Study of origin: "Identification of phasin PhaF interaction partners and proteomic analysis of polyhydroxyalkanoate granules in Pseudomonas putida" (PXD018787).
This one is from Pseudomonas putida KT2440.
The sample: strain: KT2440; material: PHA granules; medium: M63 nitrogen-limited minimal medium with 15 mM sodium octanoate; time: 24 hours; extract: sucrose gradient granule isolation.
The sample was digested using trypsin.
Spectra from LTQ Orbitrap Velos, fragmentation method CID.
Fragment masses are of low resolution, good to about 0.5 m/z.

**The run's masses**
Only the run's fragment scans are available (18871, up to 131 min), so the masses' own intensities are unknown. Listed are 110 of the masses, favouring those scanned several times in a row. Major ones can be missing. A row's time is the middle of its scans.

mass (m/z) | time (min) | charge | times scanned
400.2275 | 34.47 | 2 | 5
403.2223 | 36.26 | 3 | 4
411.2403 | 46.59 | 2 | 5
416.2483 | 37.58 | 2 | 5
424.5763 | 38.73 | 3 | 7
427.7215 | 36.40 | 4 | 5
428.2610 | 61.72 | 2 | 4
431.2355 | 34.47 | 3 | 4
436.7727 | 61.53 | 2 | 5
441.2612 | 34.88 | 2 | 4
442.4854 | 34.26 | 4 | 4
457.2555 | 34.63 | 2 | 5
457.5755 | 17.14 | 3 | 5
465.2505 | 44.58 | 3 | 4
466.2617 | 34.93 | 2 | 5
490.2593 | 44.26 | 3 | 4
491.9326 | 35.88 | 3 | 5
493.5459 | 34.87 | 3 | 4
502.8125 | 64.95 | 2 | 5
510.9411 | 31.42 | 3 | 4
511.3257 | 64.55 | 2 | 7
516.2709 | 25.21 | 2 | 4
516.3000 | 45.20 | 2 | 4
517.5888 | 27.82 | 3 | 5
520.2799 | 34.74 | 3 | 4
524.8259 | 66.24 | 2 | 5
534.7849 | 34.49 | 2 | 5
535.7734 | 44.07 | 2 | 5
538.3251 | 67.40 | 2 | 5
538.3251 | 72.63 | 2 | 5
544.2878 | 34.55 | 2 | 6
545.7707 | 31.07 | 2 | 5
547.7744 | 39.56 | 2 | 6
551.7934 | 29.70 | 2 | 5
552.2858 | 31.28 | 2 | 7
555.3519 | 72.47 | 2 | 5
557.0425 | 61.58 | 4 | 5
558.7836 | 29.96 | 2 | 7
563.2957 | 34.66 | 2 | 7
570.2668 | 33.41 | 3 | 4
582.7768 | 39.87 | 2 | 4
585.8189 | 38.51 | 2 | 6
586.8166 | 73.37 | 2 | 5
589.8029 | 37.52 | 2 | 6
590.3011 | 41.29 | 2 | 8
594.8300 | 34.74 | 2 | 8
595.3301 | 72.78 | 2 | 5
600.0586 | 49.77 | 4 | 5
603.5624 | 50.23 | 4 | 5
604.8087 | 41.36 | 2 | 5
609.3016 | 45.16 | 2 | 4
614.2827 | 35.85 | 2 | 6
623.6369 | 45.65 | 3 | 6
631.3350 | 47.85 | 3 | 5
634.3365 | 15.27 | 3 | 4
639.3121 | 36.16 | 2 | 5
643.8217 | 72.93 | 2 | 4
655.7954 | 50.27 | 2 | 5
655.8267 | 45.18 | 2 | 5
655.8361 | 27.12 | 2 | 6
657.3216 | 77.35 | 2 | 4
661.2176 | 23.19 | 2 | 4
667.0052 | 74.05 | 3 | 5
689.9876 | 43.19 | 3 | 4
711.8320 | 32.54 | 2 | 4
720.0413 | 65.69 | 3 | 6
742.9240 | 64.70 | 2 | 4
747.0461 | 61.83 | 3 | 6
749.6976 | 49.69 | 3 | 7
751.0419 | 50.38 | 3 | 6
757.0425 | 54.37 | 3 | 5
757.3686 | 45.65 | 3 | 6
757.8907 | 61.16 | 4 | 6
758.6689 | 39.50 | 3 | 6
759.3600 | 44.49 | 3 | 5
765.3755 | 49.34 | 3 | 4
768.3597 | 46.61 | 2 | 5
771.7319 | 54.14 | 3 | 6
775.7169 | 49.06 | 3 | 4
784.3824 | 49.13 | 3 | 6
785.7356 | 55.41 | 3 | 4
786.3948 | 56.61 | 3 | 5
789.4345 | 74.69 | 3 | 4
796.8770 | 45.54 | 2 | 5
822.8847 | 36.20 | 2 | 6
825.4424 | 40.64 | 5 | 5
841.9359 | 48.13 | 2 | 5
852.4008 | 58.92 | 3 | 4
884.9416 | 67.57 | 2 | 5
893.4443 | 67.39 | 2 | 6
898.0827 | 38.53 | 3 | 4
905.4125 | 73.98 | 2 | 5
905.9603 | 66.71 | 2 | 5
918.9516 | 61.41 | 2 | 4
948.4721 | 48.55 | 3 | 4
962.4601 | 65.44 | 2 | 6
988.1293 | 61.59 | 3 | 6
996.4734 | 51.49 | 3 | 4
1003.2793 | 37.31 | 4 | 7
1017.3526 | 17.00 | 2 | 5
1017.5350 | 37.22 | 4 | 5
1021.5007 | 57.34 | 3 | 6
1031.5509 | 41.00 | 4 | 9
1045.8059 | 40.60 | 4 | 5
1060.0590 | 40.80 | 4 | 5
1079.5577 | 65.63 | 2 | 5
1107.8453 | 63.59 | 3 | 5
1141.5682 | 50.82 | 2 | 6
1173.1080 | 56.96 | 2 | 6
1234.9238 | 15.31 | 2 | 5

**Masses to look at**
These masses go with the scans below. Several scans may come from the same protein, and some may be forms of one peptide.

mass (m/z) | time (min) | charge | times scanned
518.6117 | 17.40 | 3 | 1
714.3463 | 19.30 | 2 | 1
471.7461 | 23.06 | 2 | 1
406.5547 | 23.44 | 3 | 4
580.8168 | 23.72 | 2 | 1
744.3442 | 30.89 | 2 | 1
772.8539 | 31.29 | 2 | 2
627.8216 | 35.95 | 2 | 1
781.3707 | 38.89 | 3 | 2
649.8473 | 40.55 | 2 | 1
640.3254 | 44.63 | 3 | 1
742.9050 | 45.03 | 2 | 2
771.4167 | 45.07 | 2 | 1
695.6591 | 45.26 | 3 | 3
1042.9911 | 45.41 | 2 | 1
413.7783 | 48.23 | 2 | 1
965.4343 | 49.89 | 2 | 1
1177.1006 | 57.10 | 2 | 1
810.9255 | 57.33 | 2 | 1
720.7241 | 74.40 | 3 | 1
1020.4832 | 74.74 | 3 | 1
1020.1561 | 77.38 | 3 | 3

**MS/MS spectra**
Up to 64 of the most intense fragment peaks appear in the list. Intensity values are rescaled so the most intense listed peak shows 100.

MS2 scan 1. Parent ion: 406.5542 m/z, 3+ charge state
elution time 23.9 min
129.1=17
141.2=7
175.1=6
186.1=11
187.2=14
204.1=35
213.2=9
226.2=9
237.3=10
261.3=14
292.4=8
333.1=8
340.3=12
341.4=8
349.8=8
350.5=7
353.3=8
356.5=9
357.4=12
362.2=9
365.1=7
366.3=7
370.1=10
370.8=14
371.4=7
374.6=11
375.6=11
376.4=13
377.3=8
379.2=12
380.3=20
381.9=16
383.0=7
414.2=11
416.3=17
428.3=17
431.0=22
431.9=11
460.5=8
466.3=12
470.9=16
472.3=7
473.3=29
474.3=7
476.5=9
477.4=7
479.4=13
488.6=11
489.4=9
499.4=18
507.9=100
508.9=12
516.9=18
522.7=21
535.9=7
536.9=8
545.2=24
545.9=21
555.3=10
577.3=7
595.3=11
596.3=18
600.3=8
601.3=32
Potential peptides: {"KIDYPKPD[Carbamidomethyl]GK": "likely", "KIDYPK[Carbamidomethyl]PDGK": "long shot"}
The doubt is over which residue is modified.
Ions assigned for the first candidate:
m/z 204.1: y(2)
m/z 473.3: y(4)
m/z 601.3: y(5)
m/z 349.8: y(6)++
m/z 545.2: y(9)++
m/z 357.4: b(3)
m/z 507.9: b(8)++
m/z 474.3: y(4) isotope

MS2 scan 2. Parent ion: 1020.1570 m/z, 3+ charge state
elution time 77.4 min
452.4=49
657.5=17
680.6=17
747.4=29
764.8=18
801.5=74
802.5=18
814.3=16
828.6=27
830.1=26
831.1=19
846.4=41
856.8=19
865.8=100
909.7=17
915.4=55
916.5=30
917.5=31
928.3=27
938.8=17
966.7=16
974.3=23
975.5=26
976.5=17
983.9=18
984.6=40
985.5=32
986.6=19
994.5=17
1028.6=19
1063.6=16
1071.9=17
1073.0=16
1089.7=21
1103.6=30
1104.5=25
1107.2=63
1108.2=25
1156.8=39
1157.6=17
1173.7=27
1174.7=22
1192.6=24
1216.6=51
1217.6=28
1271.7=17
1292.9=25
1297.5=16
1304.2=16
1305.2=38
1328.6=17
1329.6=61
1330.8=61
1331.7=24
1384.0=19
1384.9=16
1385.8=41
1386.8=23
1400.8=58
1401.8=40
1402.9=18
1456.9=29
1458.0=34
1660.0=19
Potential peptides: {"SGM[Oxidation]LAAEAVADALIAGSEGGDQLNSYVSAFK": "near certain"}
Ions assigned:
m/z 452.4: y(4)
m/z 801.5: y(7)
m/z 915.4: y(8)
m/z 1028.6: y(9)
m/z 1271.7: y(11)
m/z 1328.6: y(12)
m/z 1385.8: y(13)
m/z 830.1: y(16)++
m/z 1071.9: y(21)++
m/z 1107.2: y(22)++
m/z 1458.0: y(29)++
m/z 747.4: b(8)
m/z 846.4: b(9)
m/z 917.5: b(10)
m/z 1103.6: b(12)
m/z 1216.6: b(13)
m/z 1329.6: b(14)
m/z 1400.8: b(15)
m/z 1304.2: b(27)++
m/z 1456.9: b(30)++
m/z 828.6: b(18)-H2O++ or b(9)-H2O
m/z 865.8: y(17)++ or b(19)++
m/z 1156.8: y(23)++ or y(10)
m/z 802.5: y(7) isotope
m/z 916.5: y(8) isotope
m/z 1104.5: b(12) isotope
m/z 1217.6: b(13) isotope
m/z 1330.8: b(14) isotope
m/z 1386.8: y(13) isotope
m/z 1401.8: b(15) isotope

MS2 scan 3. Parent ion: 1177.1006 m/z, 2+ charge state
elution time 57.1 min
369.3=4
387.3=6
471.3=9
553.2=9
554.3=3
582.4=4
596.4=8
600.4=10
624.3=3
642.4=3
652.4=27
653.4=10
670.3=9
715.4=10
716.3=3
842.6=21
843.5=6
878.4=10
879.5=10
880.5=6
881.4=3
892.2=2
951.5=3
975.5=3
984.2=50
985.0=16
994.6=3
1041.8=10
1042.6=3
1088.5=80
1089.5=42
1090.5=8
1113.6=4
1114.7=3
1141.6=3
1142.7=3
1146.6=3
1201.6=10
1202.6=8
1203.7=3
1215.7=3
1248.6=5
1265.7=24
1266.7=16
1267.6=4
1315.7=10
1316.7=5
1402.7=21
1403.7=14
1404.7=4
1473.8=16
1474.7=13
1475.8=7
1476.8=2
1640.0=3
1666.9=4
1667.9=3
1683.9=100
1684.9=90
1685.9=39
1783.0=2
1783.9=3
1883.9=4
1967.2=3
Potential peptides: {"[Carbamidomethyl]-LTDPSVPIASNLPLYDEPAQR": "likely", "LTD[Carbamidomethyl]PSVPIASNLPLYDEPAQR": "long shot"}
The doubt is over which residue is modified.
Ions assigned for the first candidate:
m/z 471.3: y(4)
m/z 600.4: y(5)
m/z 715.4: y(6)
m/z 878.4: y(7)
m/z 1088.5: y(9)
m/z 1201.6: y(10)
m/z 1315.7: y(11)
m/z 1402.7: y(12)
m/z 1473.8: y(13)
m/z 1683.9: y(15)
m/z 842.6: y(15)++
m/z 1783.0: y(16)
m/z 892.2: y(16)++
m/z 984.2: y(18)++
m/z 1041.8: y(19)++
m/z 387.3: b(3)
m/z 670.3: b(6)
m/z 880.5: b(8)
m/z 951.5: b(9)
m/z 1265.7: b(12)
m/z 1475.8: b(14)
m/z 582.4: y(5)-H2O
m/z 1666.9: y(15)-NH3
m/z 369.3: b(3)-H2O
m/z 553.2: b(5)-H2O
m/z 652.4: b(6)-H2O
m/z 1248.6: b(12)-NH3
m/z 642.4: a(6)
m/z 653.4: b(6)-H2O isotope
m/z 716.3: y(6) isotope
m/z 881.4: b(8) isotope
m/z 1089.5: y(9) isotope
m/z 1202.6: y(10) isotope
m/z 1266.7: b(12) isotope
m/z 1316.7: y(11) isotope
m/z 1403.7: y(12) isotope
m/z 1474.7: y(13) isotope
m/z 1476.8: b(14) isotope
m/z 1667.9: y(15)-NH3 isotope
m/z 1684.9: y(15) isotope
m/z 1783.9: y(16) isotope

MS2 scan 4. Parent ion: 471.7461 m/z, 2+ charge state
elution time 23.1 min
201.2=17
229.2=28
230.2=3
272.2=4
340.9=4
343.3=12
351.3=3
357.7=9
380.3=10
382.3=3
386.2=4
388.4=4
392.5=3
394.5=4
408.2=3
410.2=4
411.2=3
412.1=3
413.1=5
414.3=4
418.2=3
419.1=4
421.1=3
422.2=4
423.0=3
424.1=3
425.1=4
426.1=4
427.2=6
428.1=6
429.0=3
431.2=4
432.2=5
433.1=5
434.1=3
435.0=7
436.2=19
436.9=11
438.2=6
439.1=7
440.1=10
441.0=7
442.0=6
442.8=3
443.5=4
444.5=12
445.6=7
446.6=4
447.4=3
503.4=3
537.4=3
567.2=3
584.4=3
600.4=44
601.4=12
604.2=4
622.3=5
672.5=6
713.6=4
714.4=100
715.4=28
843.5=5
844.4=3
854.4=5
Potential peptides: {"VENPDLQK": "near certain"}
Ions assigned:
m/z 388.4: y(3)
m/z 600.4: y(5)
m/z 714.4: y(6)
m/z 357.7: y(6)++
m/z 843.5: y(7)
m/z 229.2: b(2)
m/z 343.3: b(3)
m/z 201.2: a(2)
m/z 601.4: y(5) isotope
m/z 715.4: y(6) isotope
m/z 844.4: y(7) isotope

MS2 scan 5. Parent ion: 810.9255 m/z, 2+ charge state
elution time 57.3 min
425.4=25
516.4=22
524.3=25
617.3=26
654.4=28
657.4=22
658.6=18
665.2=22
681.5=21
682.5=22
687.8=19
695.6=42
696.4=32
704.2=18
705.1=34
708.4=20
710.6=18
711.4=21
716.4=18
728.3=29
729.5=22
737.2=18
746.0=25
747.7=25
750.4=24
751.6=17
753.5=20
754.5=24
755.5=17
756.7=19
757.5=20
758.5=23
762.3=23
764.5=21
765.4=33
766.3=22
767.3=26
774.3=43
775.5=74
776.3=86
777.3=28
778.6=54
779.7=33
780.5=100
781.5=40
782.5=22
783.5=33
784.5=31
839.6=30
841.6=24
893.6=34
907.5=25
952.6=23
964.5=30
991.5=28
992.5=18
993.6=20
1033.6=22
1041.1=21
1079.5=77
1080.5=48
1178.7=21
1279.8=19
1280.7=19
Potential peptides: {"[Carbamidomethyl]-VGQTVDAIYTEVLR": "toss-up"}
Ions assigned:
m/z 516.4: y(4)
m/z 617.3: y(5)
m/z 780.5: y(6)
m/z 893.6: y(7)
m/z 964.5: y(8)
m/z 1079.5: y(9)
m/z 1178.7: y(10)
m/z 1279.8: y(11)
m/z 657.4: b(6)
m/z 728.3: b(7)
m/z 524.3: b(5)-H2O
m/z 711.4: b(7)-NH3
m/z 781.5: y(6) isotope
m/z 1080.5: y(9) isotope
m/z 1280.7: y(11) isotope

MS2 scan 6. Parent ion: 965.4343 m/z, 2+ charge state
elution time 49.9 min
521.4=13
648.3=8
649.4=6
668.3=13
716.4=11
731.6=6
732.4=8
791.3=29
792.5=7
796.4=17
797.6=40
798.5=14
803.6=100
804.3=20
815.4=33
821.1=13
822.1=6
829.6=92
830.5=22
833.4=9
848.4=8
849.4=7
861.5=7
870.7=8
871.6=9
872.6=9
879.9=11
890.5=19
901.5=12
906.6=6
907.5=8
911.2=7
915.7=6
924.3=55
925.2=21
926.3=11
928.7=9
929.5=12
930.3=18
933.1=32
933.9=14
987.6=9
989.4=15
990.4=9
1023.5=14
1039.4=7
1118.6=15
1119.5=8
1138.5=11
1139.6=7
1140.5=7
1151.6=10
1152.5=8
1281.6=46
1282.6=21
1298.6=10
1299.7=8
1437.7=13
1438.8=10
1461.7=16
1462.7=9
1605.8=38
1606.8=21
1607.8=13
Potential peptides: {"YC[Carbamidomethyl]PAGVYEVVTQEDGNK with an M+1 precursor": "very likely"}
Ions assigned:
m/z 791.3: y(7)
m/z 890.5: y(8)
m/z 989.4: y(9)
m/z 1118.6: y(10)
m/z 1281.6: y(11)
m/z 1437.7: y(13)
m/z 1605.8: y(15)
m/z 803.6: y(15)++
m/z 648.3: b(6)
m/z 1039.4: b(9)
m/z 1138.5: b(10)
m/z 792.5: y(7) isotope
m/z 990.4: y(9) isotope
m/z 1119.5: y(10) isotope
m/z 1139.6: b(10) isotope
m/z 1282.6: y(11) isotope
m/z 1438.8: y(13) isotope
m/z 1606.8: y(15) isotope

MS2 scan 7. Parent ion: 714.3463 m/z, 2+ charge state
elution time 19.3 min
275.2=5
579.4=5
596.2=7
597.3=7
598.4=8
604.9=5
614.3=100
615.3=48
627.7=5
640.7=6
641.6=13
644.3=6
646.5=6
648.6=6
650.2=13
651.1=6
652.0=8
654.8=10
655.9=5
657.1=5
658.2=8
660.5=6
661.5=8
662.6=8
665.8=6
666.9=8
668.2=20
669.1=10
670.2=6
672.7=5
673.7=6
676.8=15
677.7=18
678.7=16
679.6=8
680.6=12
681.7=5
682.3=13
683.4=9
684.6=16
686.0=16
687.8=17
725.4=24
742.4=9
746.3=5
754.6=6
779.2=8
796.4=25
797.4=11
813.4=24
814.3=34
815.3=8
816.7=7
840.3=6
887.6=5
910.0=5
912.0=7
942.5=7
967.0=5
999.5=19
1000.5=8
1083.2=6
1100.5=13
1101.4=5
Potential peptides: {"GAAQTGEAQPGNAAGK": "near certain"}
Ions assigned:
m/z 275.2: y(3)
m/z 614.3: y(7)
m/z 742.4: y(8)
m/z 813.4: y(9)
m/z 942.5: y(10)
m/z 999.5: y(11)
m/z 1100.5: y(12)
m/z 686.0: y(15)++
m/z 814.3: b(9)
m/z 725.4: y(8)-NH3
m/z 676.8: y(15)-H2O++
m/z 598.4: b(7)-NH3
m/z 668.2: b(8)-H2O
m/z 796.4: b(9)-H2O or y(9)-NH3
m/z 669.1: b(8)-H2O isotope
m/z 815.3: b(9) isotope
m/z 1000.5: y(11) isotope
m/z 1101.4: y(12) isotope

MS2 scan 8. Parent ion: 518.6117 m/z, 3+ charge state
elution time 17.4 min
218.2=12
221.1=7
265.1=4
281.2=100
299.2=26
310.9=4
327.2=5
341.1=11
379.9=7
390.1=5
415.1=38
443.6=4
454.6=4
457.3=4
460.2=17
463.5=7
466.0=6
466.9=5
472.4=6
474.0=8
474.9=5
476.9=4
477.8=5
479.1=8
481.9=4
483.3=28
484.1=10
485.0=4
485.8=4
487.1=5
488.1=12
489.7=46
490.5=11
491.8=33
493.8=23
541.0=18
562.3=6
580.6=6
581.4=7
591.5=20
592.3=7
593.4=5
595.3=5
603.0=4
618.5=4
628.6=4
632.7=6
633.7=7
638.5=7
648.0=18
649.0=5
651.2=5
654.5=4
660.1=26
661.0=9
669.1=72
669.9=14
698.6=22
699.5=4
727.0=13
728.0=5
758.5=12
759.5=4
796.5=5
Potential peptides: {"TGTITHGKPVQTDAK": "near certain"}
Ions assigned:
m/z 218.2: y(2)
m/z 562.3: y(5)
m/z 758.5: y(7)
m/z 541.0: y(10)++
m/z 591.5: y(11)++
m/z 648.0: y(12)++
m/z 698.6: y(13)++
m/z 727.0: y(14)++
m/z 474.0: b(5)
m/z 796.5: b(8)
m/z 669.1: b(13)++
m/z 759.5: y(7) isotope

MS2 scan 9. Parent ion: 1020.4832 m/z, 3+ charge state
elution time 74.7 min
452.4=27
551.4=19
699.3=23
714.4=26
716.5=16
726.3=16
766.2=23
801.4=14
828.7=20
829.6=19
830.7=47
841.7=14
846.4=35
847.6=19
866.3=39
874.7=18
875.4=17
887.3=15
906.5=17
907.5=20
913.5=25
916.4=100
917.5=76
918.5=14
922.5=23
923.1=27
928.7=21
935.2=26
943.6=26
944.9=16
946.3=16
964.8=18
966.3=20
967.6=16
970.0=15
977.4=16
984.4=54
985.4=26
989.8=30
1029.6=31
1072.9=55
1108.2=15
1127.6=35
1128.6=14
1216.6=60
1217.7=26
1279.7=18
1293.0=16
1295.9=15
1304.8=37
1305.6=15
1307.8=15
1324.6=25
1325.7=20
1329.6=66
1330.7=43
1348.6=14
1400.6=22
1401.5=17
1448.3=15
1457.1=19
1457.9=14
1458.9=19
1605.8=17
Compared with scan 2, this peptide measures about 0.98 Da heavier. Recurring here: scan 2's b(9), b(13), b(15), b(30)++, y(4) and y(7).
Potential peptides: {"SGM[Oxidation]LAAEAVADALIAGSEGGDQLN[Deamidated]SYVSAFK": "very likely"}
Ions assigned:
m/z 452.4: y(4)
m/z 551.4: y(5)
m/z 714.4: y(6)
m/z 801.4: y(7)
m/z 916.4: y(8)
m/z 1029.6: y(9)
m/z 1329.6: y(12)
m/z 830.7: y(16)++
m/z 922.5: y(18)++
m/z 1293.0: y(26)++
m/z 846.4: b(9)
m/z 1216.6: b(13)
m/z 1400.6: b(15)
m/z 1072.9: b(23)++
m/z 1304.8: b(27)++
m/z 1457.1: b(30)++
m/z 913.5: y(18)-H2O++
m/z 828.7: b(18)-H2O++
m/z 1448.3: b(30)-H2O++
m/z 866.3: y(17)++ or b(19)++
m/z 847.6: b(9) isotope
m/z 1217.7: b(13) isotope
m/z 1330.7: y(12) isotope
m/z 1401.5: b(15) isotope

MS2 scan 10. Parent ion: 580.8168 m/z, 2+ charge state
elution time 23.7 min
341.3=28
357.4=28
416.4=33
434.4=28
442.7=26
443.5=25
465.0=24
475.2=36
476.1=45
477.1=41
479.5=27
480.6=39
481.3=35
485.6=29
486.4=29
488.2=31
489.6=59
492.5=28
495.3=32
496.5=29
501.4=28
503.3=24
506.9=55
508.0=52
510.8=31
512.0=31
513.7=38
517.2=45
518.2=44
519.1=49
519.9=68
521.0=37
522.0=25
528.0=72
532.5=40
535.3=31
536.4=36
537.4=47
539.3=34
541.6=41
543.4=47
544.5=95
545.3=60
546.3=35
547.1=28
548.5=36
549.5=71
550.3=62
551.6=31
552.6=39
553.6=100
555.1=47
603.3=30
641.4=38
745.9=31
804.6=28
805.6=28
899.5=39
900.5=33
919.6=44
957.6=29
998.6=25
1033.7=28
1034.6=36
Potential peptides: {"KIDYPKPDGK": "near certain"}
Ions assigned:
m/z 416.4: y(4)
m/z 544.5: y(5)
m/z 641.4: y(6)
m/z 804.6: y(7)
m/z 919.6: y(8)
m/z 357.4: b(3)
m/z 957.6: b(8)
m/z 479.5: b(8)++
m/z 503.3: b(4)-NH3
m/z 492.5: a(4)

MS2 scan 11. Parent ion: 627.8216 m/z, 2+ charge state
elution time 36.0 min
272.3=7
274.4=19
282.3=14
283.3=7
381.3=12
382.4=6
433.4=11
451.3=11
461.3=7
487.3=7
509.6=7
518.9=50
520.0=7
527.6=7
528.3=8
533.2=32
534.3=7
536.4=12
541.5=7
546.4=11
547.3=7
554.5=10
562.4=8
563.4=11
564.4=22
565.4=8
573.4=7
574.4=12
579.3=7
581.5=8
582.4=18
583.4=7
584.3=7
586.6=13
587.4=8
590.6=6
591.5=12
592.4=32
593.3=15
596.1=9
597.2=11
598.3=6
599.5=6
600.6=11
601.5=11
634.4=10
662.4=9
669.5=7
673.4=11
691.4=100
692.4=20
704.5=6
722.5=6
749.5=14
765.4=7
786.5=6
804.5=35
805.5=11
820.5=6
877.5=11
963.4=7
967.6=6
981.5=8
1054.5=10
Potential peptides: {"LSSYIGTGSDVR": "very likely"}
Ions assigned:
m/z 274.4: y(2)
m/z 533.2: y(5)
m/z 634.4: y(6)
m/z 691.4: y(7)
m/z 804.5: y(8)
m/z 967.6: y(9)
m/z 1054.5: y(10)
m/z 451.3: b(4)
m/z 564.4: b(5)
m/z 722.5: b(7)
m/z 981.5: b(10)
m/z 673.4: y(7)-H2O
m/z 786.5: y(8)-H2O
m/z 518.9: y(10)-H2O++
m/z 546.4: b(5)-H2O
m/z 704.5: b(7)-H2O
m/z 963.4: b(10)-H2O
m/z 536.4: a(5)
m/z 534.3: y(5) isotope
m/z 565.4: b(5) isotope
m/z 692.4: y(7) isotope
m/z 805.5: y(8) isotope

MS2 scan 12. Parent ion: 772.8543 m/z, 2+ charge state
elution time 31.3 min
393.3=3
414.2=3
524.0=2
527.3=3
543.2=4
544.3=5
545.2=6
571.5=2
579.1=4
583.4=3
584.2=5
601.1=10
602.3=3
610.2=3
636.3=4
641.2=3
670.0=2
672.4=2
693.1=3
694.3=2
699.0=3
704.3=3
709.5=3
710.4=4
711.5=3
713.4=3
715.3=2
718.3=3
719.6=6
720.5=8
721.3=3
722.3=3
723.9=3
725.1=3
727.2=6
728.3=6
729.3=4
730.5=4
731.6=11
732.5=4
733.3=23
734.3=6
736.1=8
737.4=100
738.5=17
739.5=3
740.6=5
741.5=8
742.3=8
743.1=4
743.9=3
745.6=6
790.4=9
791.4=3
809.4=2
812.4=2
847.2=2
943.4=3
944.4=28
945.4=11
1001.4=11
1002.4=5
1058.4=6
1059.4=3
Potential peptides: {"[Carbamidomethyl]-ATEQNPNPGGEAFR": "toss-up", "ATE[Carbamidomethyl]QNPNPGGEAFR": "long shot"}
The doubt is over which residue is modified.
Ions assigned for the first candidate:
m/z 393.3: y(3)
m/z 579.1: y(5)
m/z 636.3: y(6)
m/z 733.3: y(7)
m/z 944.4: y(9)
m/z 1058.4: y(10)
m/z 601.1: b(5)
m/z 812.4: b(7)
m/z 715.3: y(7)-H2O
m/z 584.2: b(5)-NH3
m/z 602.3: b(5) isotope
m/z 734.3: y(7) isotope
m/z 945.4: y(9) isotope
m/z 1059.4: y(10) isotope

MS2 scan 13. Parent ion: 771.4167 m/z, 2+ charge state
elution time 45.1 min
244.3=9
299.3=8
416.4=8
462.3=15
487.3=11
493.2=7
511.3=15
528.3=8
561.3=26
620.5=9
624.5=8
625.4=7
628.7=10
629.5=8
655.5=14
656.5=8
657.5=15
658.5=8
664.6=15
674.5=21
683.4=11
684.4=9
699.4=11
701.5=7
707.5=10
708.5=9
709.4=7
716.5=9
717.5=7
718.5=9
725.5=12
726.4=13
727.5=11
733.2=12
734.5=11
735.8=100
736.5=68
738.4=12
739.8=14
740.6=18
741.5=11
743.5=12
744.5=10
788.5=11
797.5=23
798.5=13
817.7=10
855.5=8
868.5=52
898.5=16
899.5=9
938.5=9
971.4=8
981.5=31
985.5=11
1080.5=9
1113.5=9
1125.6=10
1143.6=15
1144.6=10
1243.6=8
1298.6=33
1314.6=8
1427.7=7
Potential peptides: {"[Carbamidomethyl]-AVAYVLNPEVGGAPK": "likely"}
Ions assigned:
m/z 244.3: y(2)
m/z 528.3: y(6)
m/z 657.5: y(7)
m/z 868.5: y(9)
m/z 981.5: y(10)
m/z 1080.5: y(11)
m/z 1243.6: y(12)
m/z 1314.6: y(13)
m/z 707.5: y(14)++
m/z 299.3: b(3)
m/z 462.3: b(4)
m/z 561.3: b(5)
m/z 674.5: b(6)
m/z 788.5: b(7)
m/z 1113.5: b(10)
m/z 1298.6: b(13)
m/z 511.3: y(6)-NH3
m/z 736.5: y(8)-H2O
m/z 658.5: y(7) isotope

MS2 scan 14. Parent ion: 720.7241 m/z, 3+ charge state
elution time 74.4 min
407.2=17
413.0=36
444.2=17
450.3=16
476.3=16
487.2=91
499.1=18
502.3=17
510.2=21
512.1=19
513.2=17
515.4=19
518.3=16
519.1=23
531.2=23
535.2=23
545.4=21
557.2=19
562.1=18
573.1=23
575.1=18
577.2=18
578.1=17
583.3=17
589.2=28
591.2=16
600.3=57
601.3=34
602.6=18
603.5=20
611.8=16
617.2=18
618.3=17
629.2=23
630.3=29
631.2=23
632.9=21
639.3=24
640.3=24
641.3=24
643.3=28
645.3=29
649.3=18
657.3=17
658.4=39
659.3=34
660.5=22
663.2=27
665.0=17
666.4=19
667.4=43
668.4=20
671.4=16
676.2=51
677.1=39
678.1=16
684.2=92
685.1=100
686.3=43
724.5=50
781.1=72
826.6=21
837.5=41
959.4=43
Potential peptides: {"DQPNPAELIDAGIILLPQSR": "very likely"}
Ions assigned:
m/z 487.2: y(4)
m/z 600.3: y(5)
m/z 826.6: y(7)
m/z 959.4: y(18)++
m/z 724.5: b(14)++
m/z 781.1: b(15)++
m/z 837.5: b(16)++
m/z 535.2: b(5)-NH3

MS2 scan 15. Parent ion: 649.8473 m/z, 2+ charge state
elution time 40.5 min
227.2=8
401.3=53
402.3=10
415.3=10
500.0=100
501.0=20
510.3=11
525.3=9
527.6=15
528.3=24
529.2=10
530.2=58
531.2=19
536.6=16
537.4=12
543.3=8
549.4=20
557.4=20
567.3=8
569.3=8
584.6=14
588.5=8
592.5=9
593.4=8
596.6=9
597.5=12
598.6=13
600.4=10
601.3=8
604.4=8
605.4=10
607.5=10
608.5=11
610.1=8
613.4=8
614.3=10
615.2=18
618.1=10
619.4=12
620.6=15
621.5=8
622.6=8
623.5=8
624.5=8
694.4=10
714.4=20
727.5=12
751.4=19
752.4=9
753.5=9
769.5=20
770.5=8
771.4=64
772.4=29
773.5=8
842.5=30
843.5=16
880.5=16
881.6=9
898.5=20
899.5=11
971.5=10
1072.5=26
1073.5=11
Potential peptides: {"ILTEAGALEPER": "near certain"}
Ions assigned:
m/z 401.3: y(3)
m/z 530.2: y(4)
m/z 714.4: y(6)
m/z 771.4: y(7)
m/z 842.5: y(8)
m/z 971.5: y(9)
m/z 1072.5: y(10)
m/z 227.2: b(2)
m/z 528.3: b(5)
m/z 769.5: b(8)
m/z 898.5: b(9)
m/z 510.3: b(5)-H2O
m/z 567.3: b(6)-H2O
m/z 751.4: b(8)-H2O
m/z 880.5: b(9)-H2O
m/z 402.3: y(3) isotope
m/z 529.2: b(5) isotope
m/z 531.2: y(4) isotope
m/z 752.4: b(8)-H2O isotope
m/z 770.5: b(8) isotope
m/z 772.4: y(7) isotope
m/z 843.5: y(8) isotope
m/z 881.6: b(9)-H2O isotope
m/z 899.5: b(9) isotope
m/z 1073.5: y(10) isotope

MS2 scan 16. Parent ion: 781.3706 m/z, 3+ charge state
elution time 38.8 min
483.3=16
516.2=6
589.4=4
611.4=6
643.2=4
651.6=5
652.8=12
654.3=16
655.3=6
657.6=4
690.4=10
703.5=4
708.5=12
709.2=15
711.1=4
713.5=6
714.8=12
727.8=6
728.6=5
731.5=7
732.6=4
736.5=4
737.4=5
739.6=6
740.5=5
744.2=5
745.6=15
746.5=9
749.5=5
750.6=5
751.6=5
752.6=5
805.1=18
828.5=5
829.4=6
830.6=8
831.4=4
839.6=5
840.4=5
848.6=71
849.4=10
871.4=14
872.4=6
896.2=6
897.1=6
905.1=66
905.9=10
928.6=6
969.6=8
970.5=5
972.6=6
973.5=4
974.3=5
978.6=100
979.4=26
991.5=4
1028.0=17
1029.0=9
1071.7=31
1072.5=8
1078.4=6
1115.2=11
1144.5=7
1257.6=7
Potential peptides: {"LSSVFLSSTNHEEEQPC[Carbamidomethyl]HLK": "near certain"}
Ions assigned:
m/z 654.3: y(5)
m/z 805.1: y(13)++
m/z 848.6: y(14)++
m/z 905.1: y(15)++
m/z 978.6: y(16)++
m/z 652.8: y(16)+++
m/z 1028.0: y(17)++
m/z 1071.7: y(18)++
m/z 714.8: y(18)+++
m/z 1115.2: y(19)++
m/z 655.3: y(5) isotope

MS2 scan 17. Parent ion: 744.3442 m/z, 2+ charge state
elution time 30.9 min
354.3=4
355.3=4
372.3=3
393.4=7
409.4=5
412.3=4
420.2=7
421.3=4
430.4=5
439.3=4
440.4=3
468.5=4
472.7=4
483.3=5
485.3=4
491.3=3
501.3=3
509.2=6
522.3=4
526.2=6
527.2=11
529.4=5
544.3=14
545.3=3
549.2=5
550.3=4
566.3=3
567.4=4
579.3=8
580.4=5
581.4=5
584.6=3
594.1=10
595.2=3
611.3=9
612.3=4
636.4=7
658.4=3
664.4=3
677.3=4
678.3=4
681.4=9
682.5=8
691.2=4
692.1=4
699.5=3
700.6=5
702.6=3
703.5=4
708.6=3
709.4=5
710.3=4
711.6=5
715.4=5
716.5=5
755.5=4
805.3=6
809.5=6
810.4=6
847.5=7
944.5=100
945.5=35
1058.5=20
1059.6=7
Potential peptides: {"ATEQNPNPGGEAFR": "near certain"}
Ions assigned:
m/z 393.4: y(3)
m/z 522.3: y(4)
m/z 579.3: y(5)
m/z 636.4: y(6)
m/z 847.5: y(8)
m/z 944.5: y(9)
m/z 1058.5: y(10)
m/z 594.1: y(11)++
m/z 430.4: b(4)
m/z 544.3: b(5)
m/z 755.5: b(7)
m/z 715.4: y(7)-H2O
m/z 412.3: b(4)-H2O
m/z 526.2: b(5)-H2O
m/z 527.2: b(5)-NH3
m/z 545.3: b(5) isotope
m/z 945.5: y(9) isotope
m/z 1059.6: y(10) isotope

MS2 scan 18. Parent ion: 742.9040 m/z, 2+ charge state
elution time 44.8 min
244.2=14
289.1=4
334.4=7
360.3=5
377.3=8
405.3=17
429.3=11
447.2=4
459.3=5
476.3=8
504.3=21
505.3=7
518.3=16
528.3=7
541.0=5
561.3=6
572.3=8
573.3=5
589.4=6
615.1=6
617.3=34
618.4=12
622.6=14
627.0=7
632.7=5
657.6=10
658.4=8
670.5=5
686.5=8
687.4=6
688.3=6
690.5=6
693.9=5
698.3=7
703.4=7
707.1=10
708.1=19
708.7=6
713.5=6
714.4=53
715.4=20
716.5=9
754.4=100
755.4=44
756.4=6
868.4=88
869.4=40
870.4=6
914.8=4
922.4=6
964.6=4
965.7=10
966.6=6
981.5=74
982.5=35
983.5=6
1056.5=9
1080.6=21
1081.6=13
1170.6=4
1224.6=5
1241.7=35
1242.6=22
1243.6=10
Potential peptides: {"AVAYVLNPEVGGAPK": "near certain"}
Ions assigned:
m/z 244.2: y(2)
m/z 429.3: y(5)
m/z 528.3: y(6)
m/z 754.4: y(8)
m/z 868.4: y(9)
m/z 981.5: y(10)
m/z 1080.6: y(11)
m/z 541.0: y(11)++
m/z 622.6: y(12)++
m/z 405.3: b(4)
m/z 504.3: b(5)
m/z 617.3: b(6)
m/z 1056.5: b(10)
m/z 1170.6: b(12)
m/z 1241.7: b(13)
m/z 713.5: b(7)-H2O
m/z 714.4: b(7)-NH3
m/z 1224.6: b(13)-NH3
m/z 377.3: a(4)
m/z 476.3: a(5)
m/z 589.4: a(6)
m/z 703.4: a(7)
m/z 505.3: b(5) isotope
m/z 618.4: b(6) isotope
m/z 715.4: b(7)-NH3 isotope
m/z 755.4: y(8) isotope
m/z 869.4: y(9) isotope
m/z 982.5: y(10) isotope
m/z 1081.6: y(11) isotope
m/z 1242.6: b(13) isotope

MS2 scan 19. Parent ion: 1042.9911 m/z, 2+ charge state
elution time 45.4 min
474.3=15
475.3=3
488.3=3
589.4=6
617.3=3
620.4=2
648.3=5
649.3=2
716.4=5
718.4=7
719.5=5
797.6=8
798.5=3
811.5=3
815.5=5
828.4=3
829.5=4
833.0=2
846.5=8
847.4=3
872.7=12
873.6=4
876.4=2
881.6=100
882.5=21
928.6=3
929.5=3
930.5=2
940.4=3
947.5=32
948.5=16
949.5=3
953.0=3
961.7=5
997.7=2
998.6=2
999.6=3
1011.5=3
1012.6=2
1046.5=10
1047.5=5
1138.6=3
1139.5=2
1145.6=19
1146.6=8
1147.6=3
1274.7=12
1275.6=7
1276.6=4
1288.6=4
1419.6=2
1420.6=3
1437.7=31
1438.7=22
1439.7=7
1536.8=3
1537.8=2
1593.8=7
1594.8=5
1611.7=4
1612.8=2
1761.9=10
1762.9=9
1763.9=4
Potential peptides: {"YC[Carbamidomethyl]PAGVYEVVTQEDGNKR": "very likely"}
Ions assigned:
m/z 474.3: y(4)
m/z 589.4: y(5)
m/z 718.4: y(6)
m/z 846.5: y(7)
m/z 947.5: y(8)
m/z 1046.5: y(9)
m/z 1145.6: y(10)
m/z 1274.7: y(11)
m/z 1437.7: y(12)
m/z 1536.8: y(13)
m/z 833.0: y(15)++
m/z 1761.9: y(16)
m/z 881.6: y(16)++
m/z 648.3: b(6)
m/z 811.5: b(7)
m/z 940.4: b(8)
m/z 1138.6: b(10)
m/z 1611.7: b(14)
m/z 828.4: y(7)-H2O
m/z 829.5: y(7)-NH3
m/z 929.5: y(8)-H2O
m/z 1419.6: y(12)-H2O
m/z 1420.6: y(12)-NH3
m/z 872.7: y(16)-H2O++
m/z 1011.5: a(9)
m/z 475.3: y(4) isotope
m/z 649.3: b(6) isotope
m/z 847.4: y(7) isotope
m/z 948.5: y(8) isotope
m/z 1047.5: y(9) isotope
m/z 1139.5: b(10) isotope
m/z 1146.6: y(10) isotope
m/z 1275.6: y(11) isotope
m/z 1438.7: y(12) isotope
m/z 1537.8: y(13) isotope
m/z 1612.8: b(14) isotope
m/z 1762.9: y(16) isotope

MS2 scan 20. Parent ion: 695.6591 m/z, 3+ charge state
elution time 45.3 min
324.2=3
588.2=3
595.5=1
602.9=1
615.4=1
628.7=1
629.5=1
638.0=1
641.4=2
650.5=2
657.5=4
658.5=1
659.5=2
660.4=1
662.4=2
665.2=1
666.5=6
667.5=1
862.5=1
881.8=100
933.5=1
Potential peptides: {"YC[Carbamidomethyl]PAGVYEVVTQEDGNKR": "toss-up"}
Ions assigned:
m/z 881.8: y(16)++
m/z 588.2: y(16)+++
m/z 324.2: b(2)

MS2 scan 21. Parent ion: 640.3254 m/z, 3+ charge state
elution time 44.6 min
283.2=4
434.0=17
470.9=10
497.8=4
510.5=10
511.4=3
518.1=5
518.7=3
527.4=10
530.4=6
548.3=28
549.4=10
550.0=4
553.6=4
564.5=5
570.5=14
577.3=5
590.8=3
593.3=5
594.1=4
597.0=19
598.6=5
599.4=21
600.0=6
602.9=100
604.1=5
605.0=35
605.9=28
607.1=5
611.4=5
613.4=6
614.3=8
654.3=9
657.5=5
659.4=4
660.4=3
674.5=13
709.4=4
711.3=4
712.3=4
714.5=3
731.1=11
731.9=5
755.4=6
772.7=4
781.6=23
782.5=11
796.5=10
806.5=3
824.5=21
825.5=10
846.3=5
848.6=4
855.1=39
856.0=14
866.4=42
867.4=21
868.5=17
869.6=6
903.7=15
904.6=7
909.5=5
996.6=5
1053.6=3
Potential peptides: {"LPFTLHDTKPDYAC[Carbamidomethyl]LK": "near certain"}
Ions assigned:
m/z 654.3: y(5)
m/z 866.4: y(7)
m/z 434.0: y(7)++
m/z 497.8: y(8)++
m/z 548.3: y(9)++
m/z 674.5: y(11)++
m/z 731.1: y(12)++
m/z 781.6: y(13)++
m/z 855.1: y(14)++
m/z 570.5: y(14)+++
m/z 903.7: y(15)++
m/z 602.9: y(15)+++
m/z 709.4: b(6)
m/z 824.5: b(7)
m/z 1053.6: b(9)
m/z 527.4: b(9)++
m/z 806.5: b(7)-H2O
m/z 796.5: a(7)
m/z 825.5: b(7) isotope
m/z 867.4: y(7) isotope

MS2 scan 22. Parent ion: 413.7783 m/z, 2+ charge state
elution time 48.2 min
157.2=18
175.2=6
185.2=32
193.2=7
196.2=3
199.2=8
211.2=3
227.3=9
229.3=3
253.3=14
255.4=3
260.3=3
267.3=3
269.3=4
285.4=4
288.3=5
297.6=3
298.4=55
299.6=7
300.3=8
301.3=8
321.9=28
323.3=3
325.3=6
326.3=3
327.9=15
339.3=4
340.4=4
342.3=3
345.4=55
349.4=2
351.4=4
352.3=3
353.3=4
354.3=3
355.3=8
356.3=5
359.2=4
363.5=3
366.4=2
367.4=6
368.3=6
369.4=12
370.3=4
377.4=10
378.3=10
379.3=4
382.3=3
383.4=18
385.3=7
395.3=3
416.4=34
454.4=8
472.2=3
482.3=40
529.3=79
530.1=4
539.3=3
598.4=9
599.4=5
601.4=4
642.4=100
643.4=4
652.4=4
Potential peptides: {"ALLLAGIR": "near certain"}
Ions assigned:
m/z 175.2: y(1)
m/z 288.3: y(2)
m/z 345.4: y(3)
m/z 416.4: y(4)
m/z 529.3: y(5)
m/z 642.4: y(6)
m/z 321.9: y(6)++
m/z 378.3: y(7)++
m/z 185.2: b(2)
m/z 298.4: b(3)
m/z 482.3: b(5)
m/z 539.3: b(6)
m/z 652.4: b(7)
m/z 383.4: a(4)
m/z 454.4: a(5)
m/z 157.2: a(2) or y(1)-H2O
m/z 530.1: y(5) isotope
m/z 643.4: y(6) isotope

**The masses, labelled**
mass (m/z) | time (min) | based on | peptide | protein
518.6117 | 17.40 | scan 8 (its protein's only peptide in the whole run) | TGTITHGKPVQTDAK | cadA-III (rests on one peptide)
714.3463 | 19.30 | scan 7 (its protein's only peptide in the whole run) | GAAQTGEAQPGNAAGK | mdtA (rests on one peptide)
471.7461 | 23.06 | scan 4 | VENPDLQK | Uncharacterized protein (Q88GV6)
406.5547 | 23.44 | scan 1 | KIDYPKPD[Carbamidomethyl]GK (uncertain) | Electron transfer flavoprotein-ubiquinone oxidoreductase (Q88F95), if the peptide is right
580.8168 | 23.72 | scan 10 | KIDYPKPDGK | Electron transfer flavoprotein-ubiquinone oxidoreductase (Q88F95)
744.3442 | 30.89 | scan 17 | ATEQNPNPGGEAFR | Uncharacterized protein (Q88GV6)
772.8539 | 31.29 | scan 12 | [Carbamidomethyl]-ATEQNPNPGGEAFR (only a guess) | Uncharacterized protein (Q88GV6), if the peptide is right
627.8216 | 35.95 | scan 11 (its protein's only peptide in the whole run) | LSSYIGTGSDVR | OmpA family protein (Q88FA0) (rests on one peptide)
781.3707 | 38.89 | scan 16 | LSSVFLSSTNHEEEQPC[Carbamidomethyl]HLK | Electron transfer flavoprotein-ubiquinone oxidoreductase (Q88F95)
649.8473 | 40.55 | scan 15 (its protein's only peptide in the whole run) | ILTEAGALEPER | ureG (rests on one peptide)
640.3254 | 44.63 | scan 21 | LPFTLHDTKPDYAC[Carbamidomethyl]LK | Electron transfer flavoprotein-ubiquinone oxidoreductase (Q88F95)
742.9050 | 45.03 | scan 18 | AVAYVLNPEVGGAPK | Uncharacterized protein (Q88GV6)
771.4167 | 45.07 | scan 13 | [Carbamidomethyl]-AVAYVLNPEVGGAPK (uncertain) | Uncharacterized protein (Q88GV6), if the peptide is right
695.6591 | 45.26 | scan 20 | YC[Carbamidomethyl]PAGVYEVVTQEDGNKR (uncertain) | Electron transfer flavoprotein-ubiquinone oxidoreductase (Q88F95), if the peptide is right
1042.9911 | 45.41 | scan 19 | YC[Carbamidomethyl]PAGVYEVVTQEDGNKR | Electron transfer flavoprotein-ubiquinone oxidoreductase (Q88F95)
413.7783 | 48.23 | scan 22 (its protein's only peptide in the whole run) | ALLLAGIR | hflD (rests on one peptide)
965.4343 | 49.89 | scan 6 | YC[Carbamidomethyl]PAGVYEVVTQEDGNK with an M+1 precursor | Electron transfer flavoprotein-ubiquinone oxidoreductase (Q88F95)
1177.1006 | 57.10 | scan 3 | [Carbamidomethyl]-LTDPSVPIASNLPLYDEPAQR (uncertain) | Electron transfer flavoprotein-ubiquinone oxidoreductase (Q88F95), if the peptide is right
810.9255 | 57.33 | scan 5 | [Carbamidomethyl]-VGQTVDAIYTEVLR (only a guess) | Uncharacterized protein (Q88GV6), if the peptide is right
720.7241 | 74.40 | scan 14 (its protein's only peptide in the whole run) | DQPNPAELIDAGIILLPQSR | Electron transport protein SCO1/SenC (Q88RL8) (rests on one peptide)
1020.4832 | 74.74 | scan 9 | SGM[Oxidation]LAAEAVADALIAGSEGGDQLN[Deamidated]SYVSAFK | Electron transfer flavoprotein-ubiquinone oxidoreductase (Q88F95)
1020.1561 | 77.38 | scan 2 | SGM[Oxidation]LAAEAVADALIAGSEGGDQLNSYVSAFK | Electron transfer flavoprotein-ubiquinone oxidoreductase (Q88F95)

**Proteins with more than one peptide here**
- Scans 2, 6, 9, 10, 16, 19 and 21: 6 peptides of Electron transfer flavoprotein-ubiquinone oxidoreductase (PP_4203, Q88F95). These scans cover residues 355-385, 426-441, 448-457, 463-482 and 504-521 of its 560 residues. Scans 1, 3 and 20 may belong here too.
- Scans 4, 17 and 18: 3 peptides of Uncharacterized protein (PP_3611, Q88GV6). These scans cover residues 92-106, 116-129 and 161-168 of its 193 residues. Scans 5, 12 and 13 may belong here too.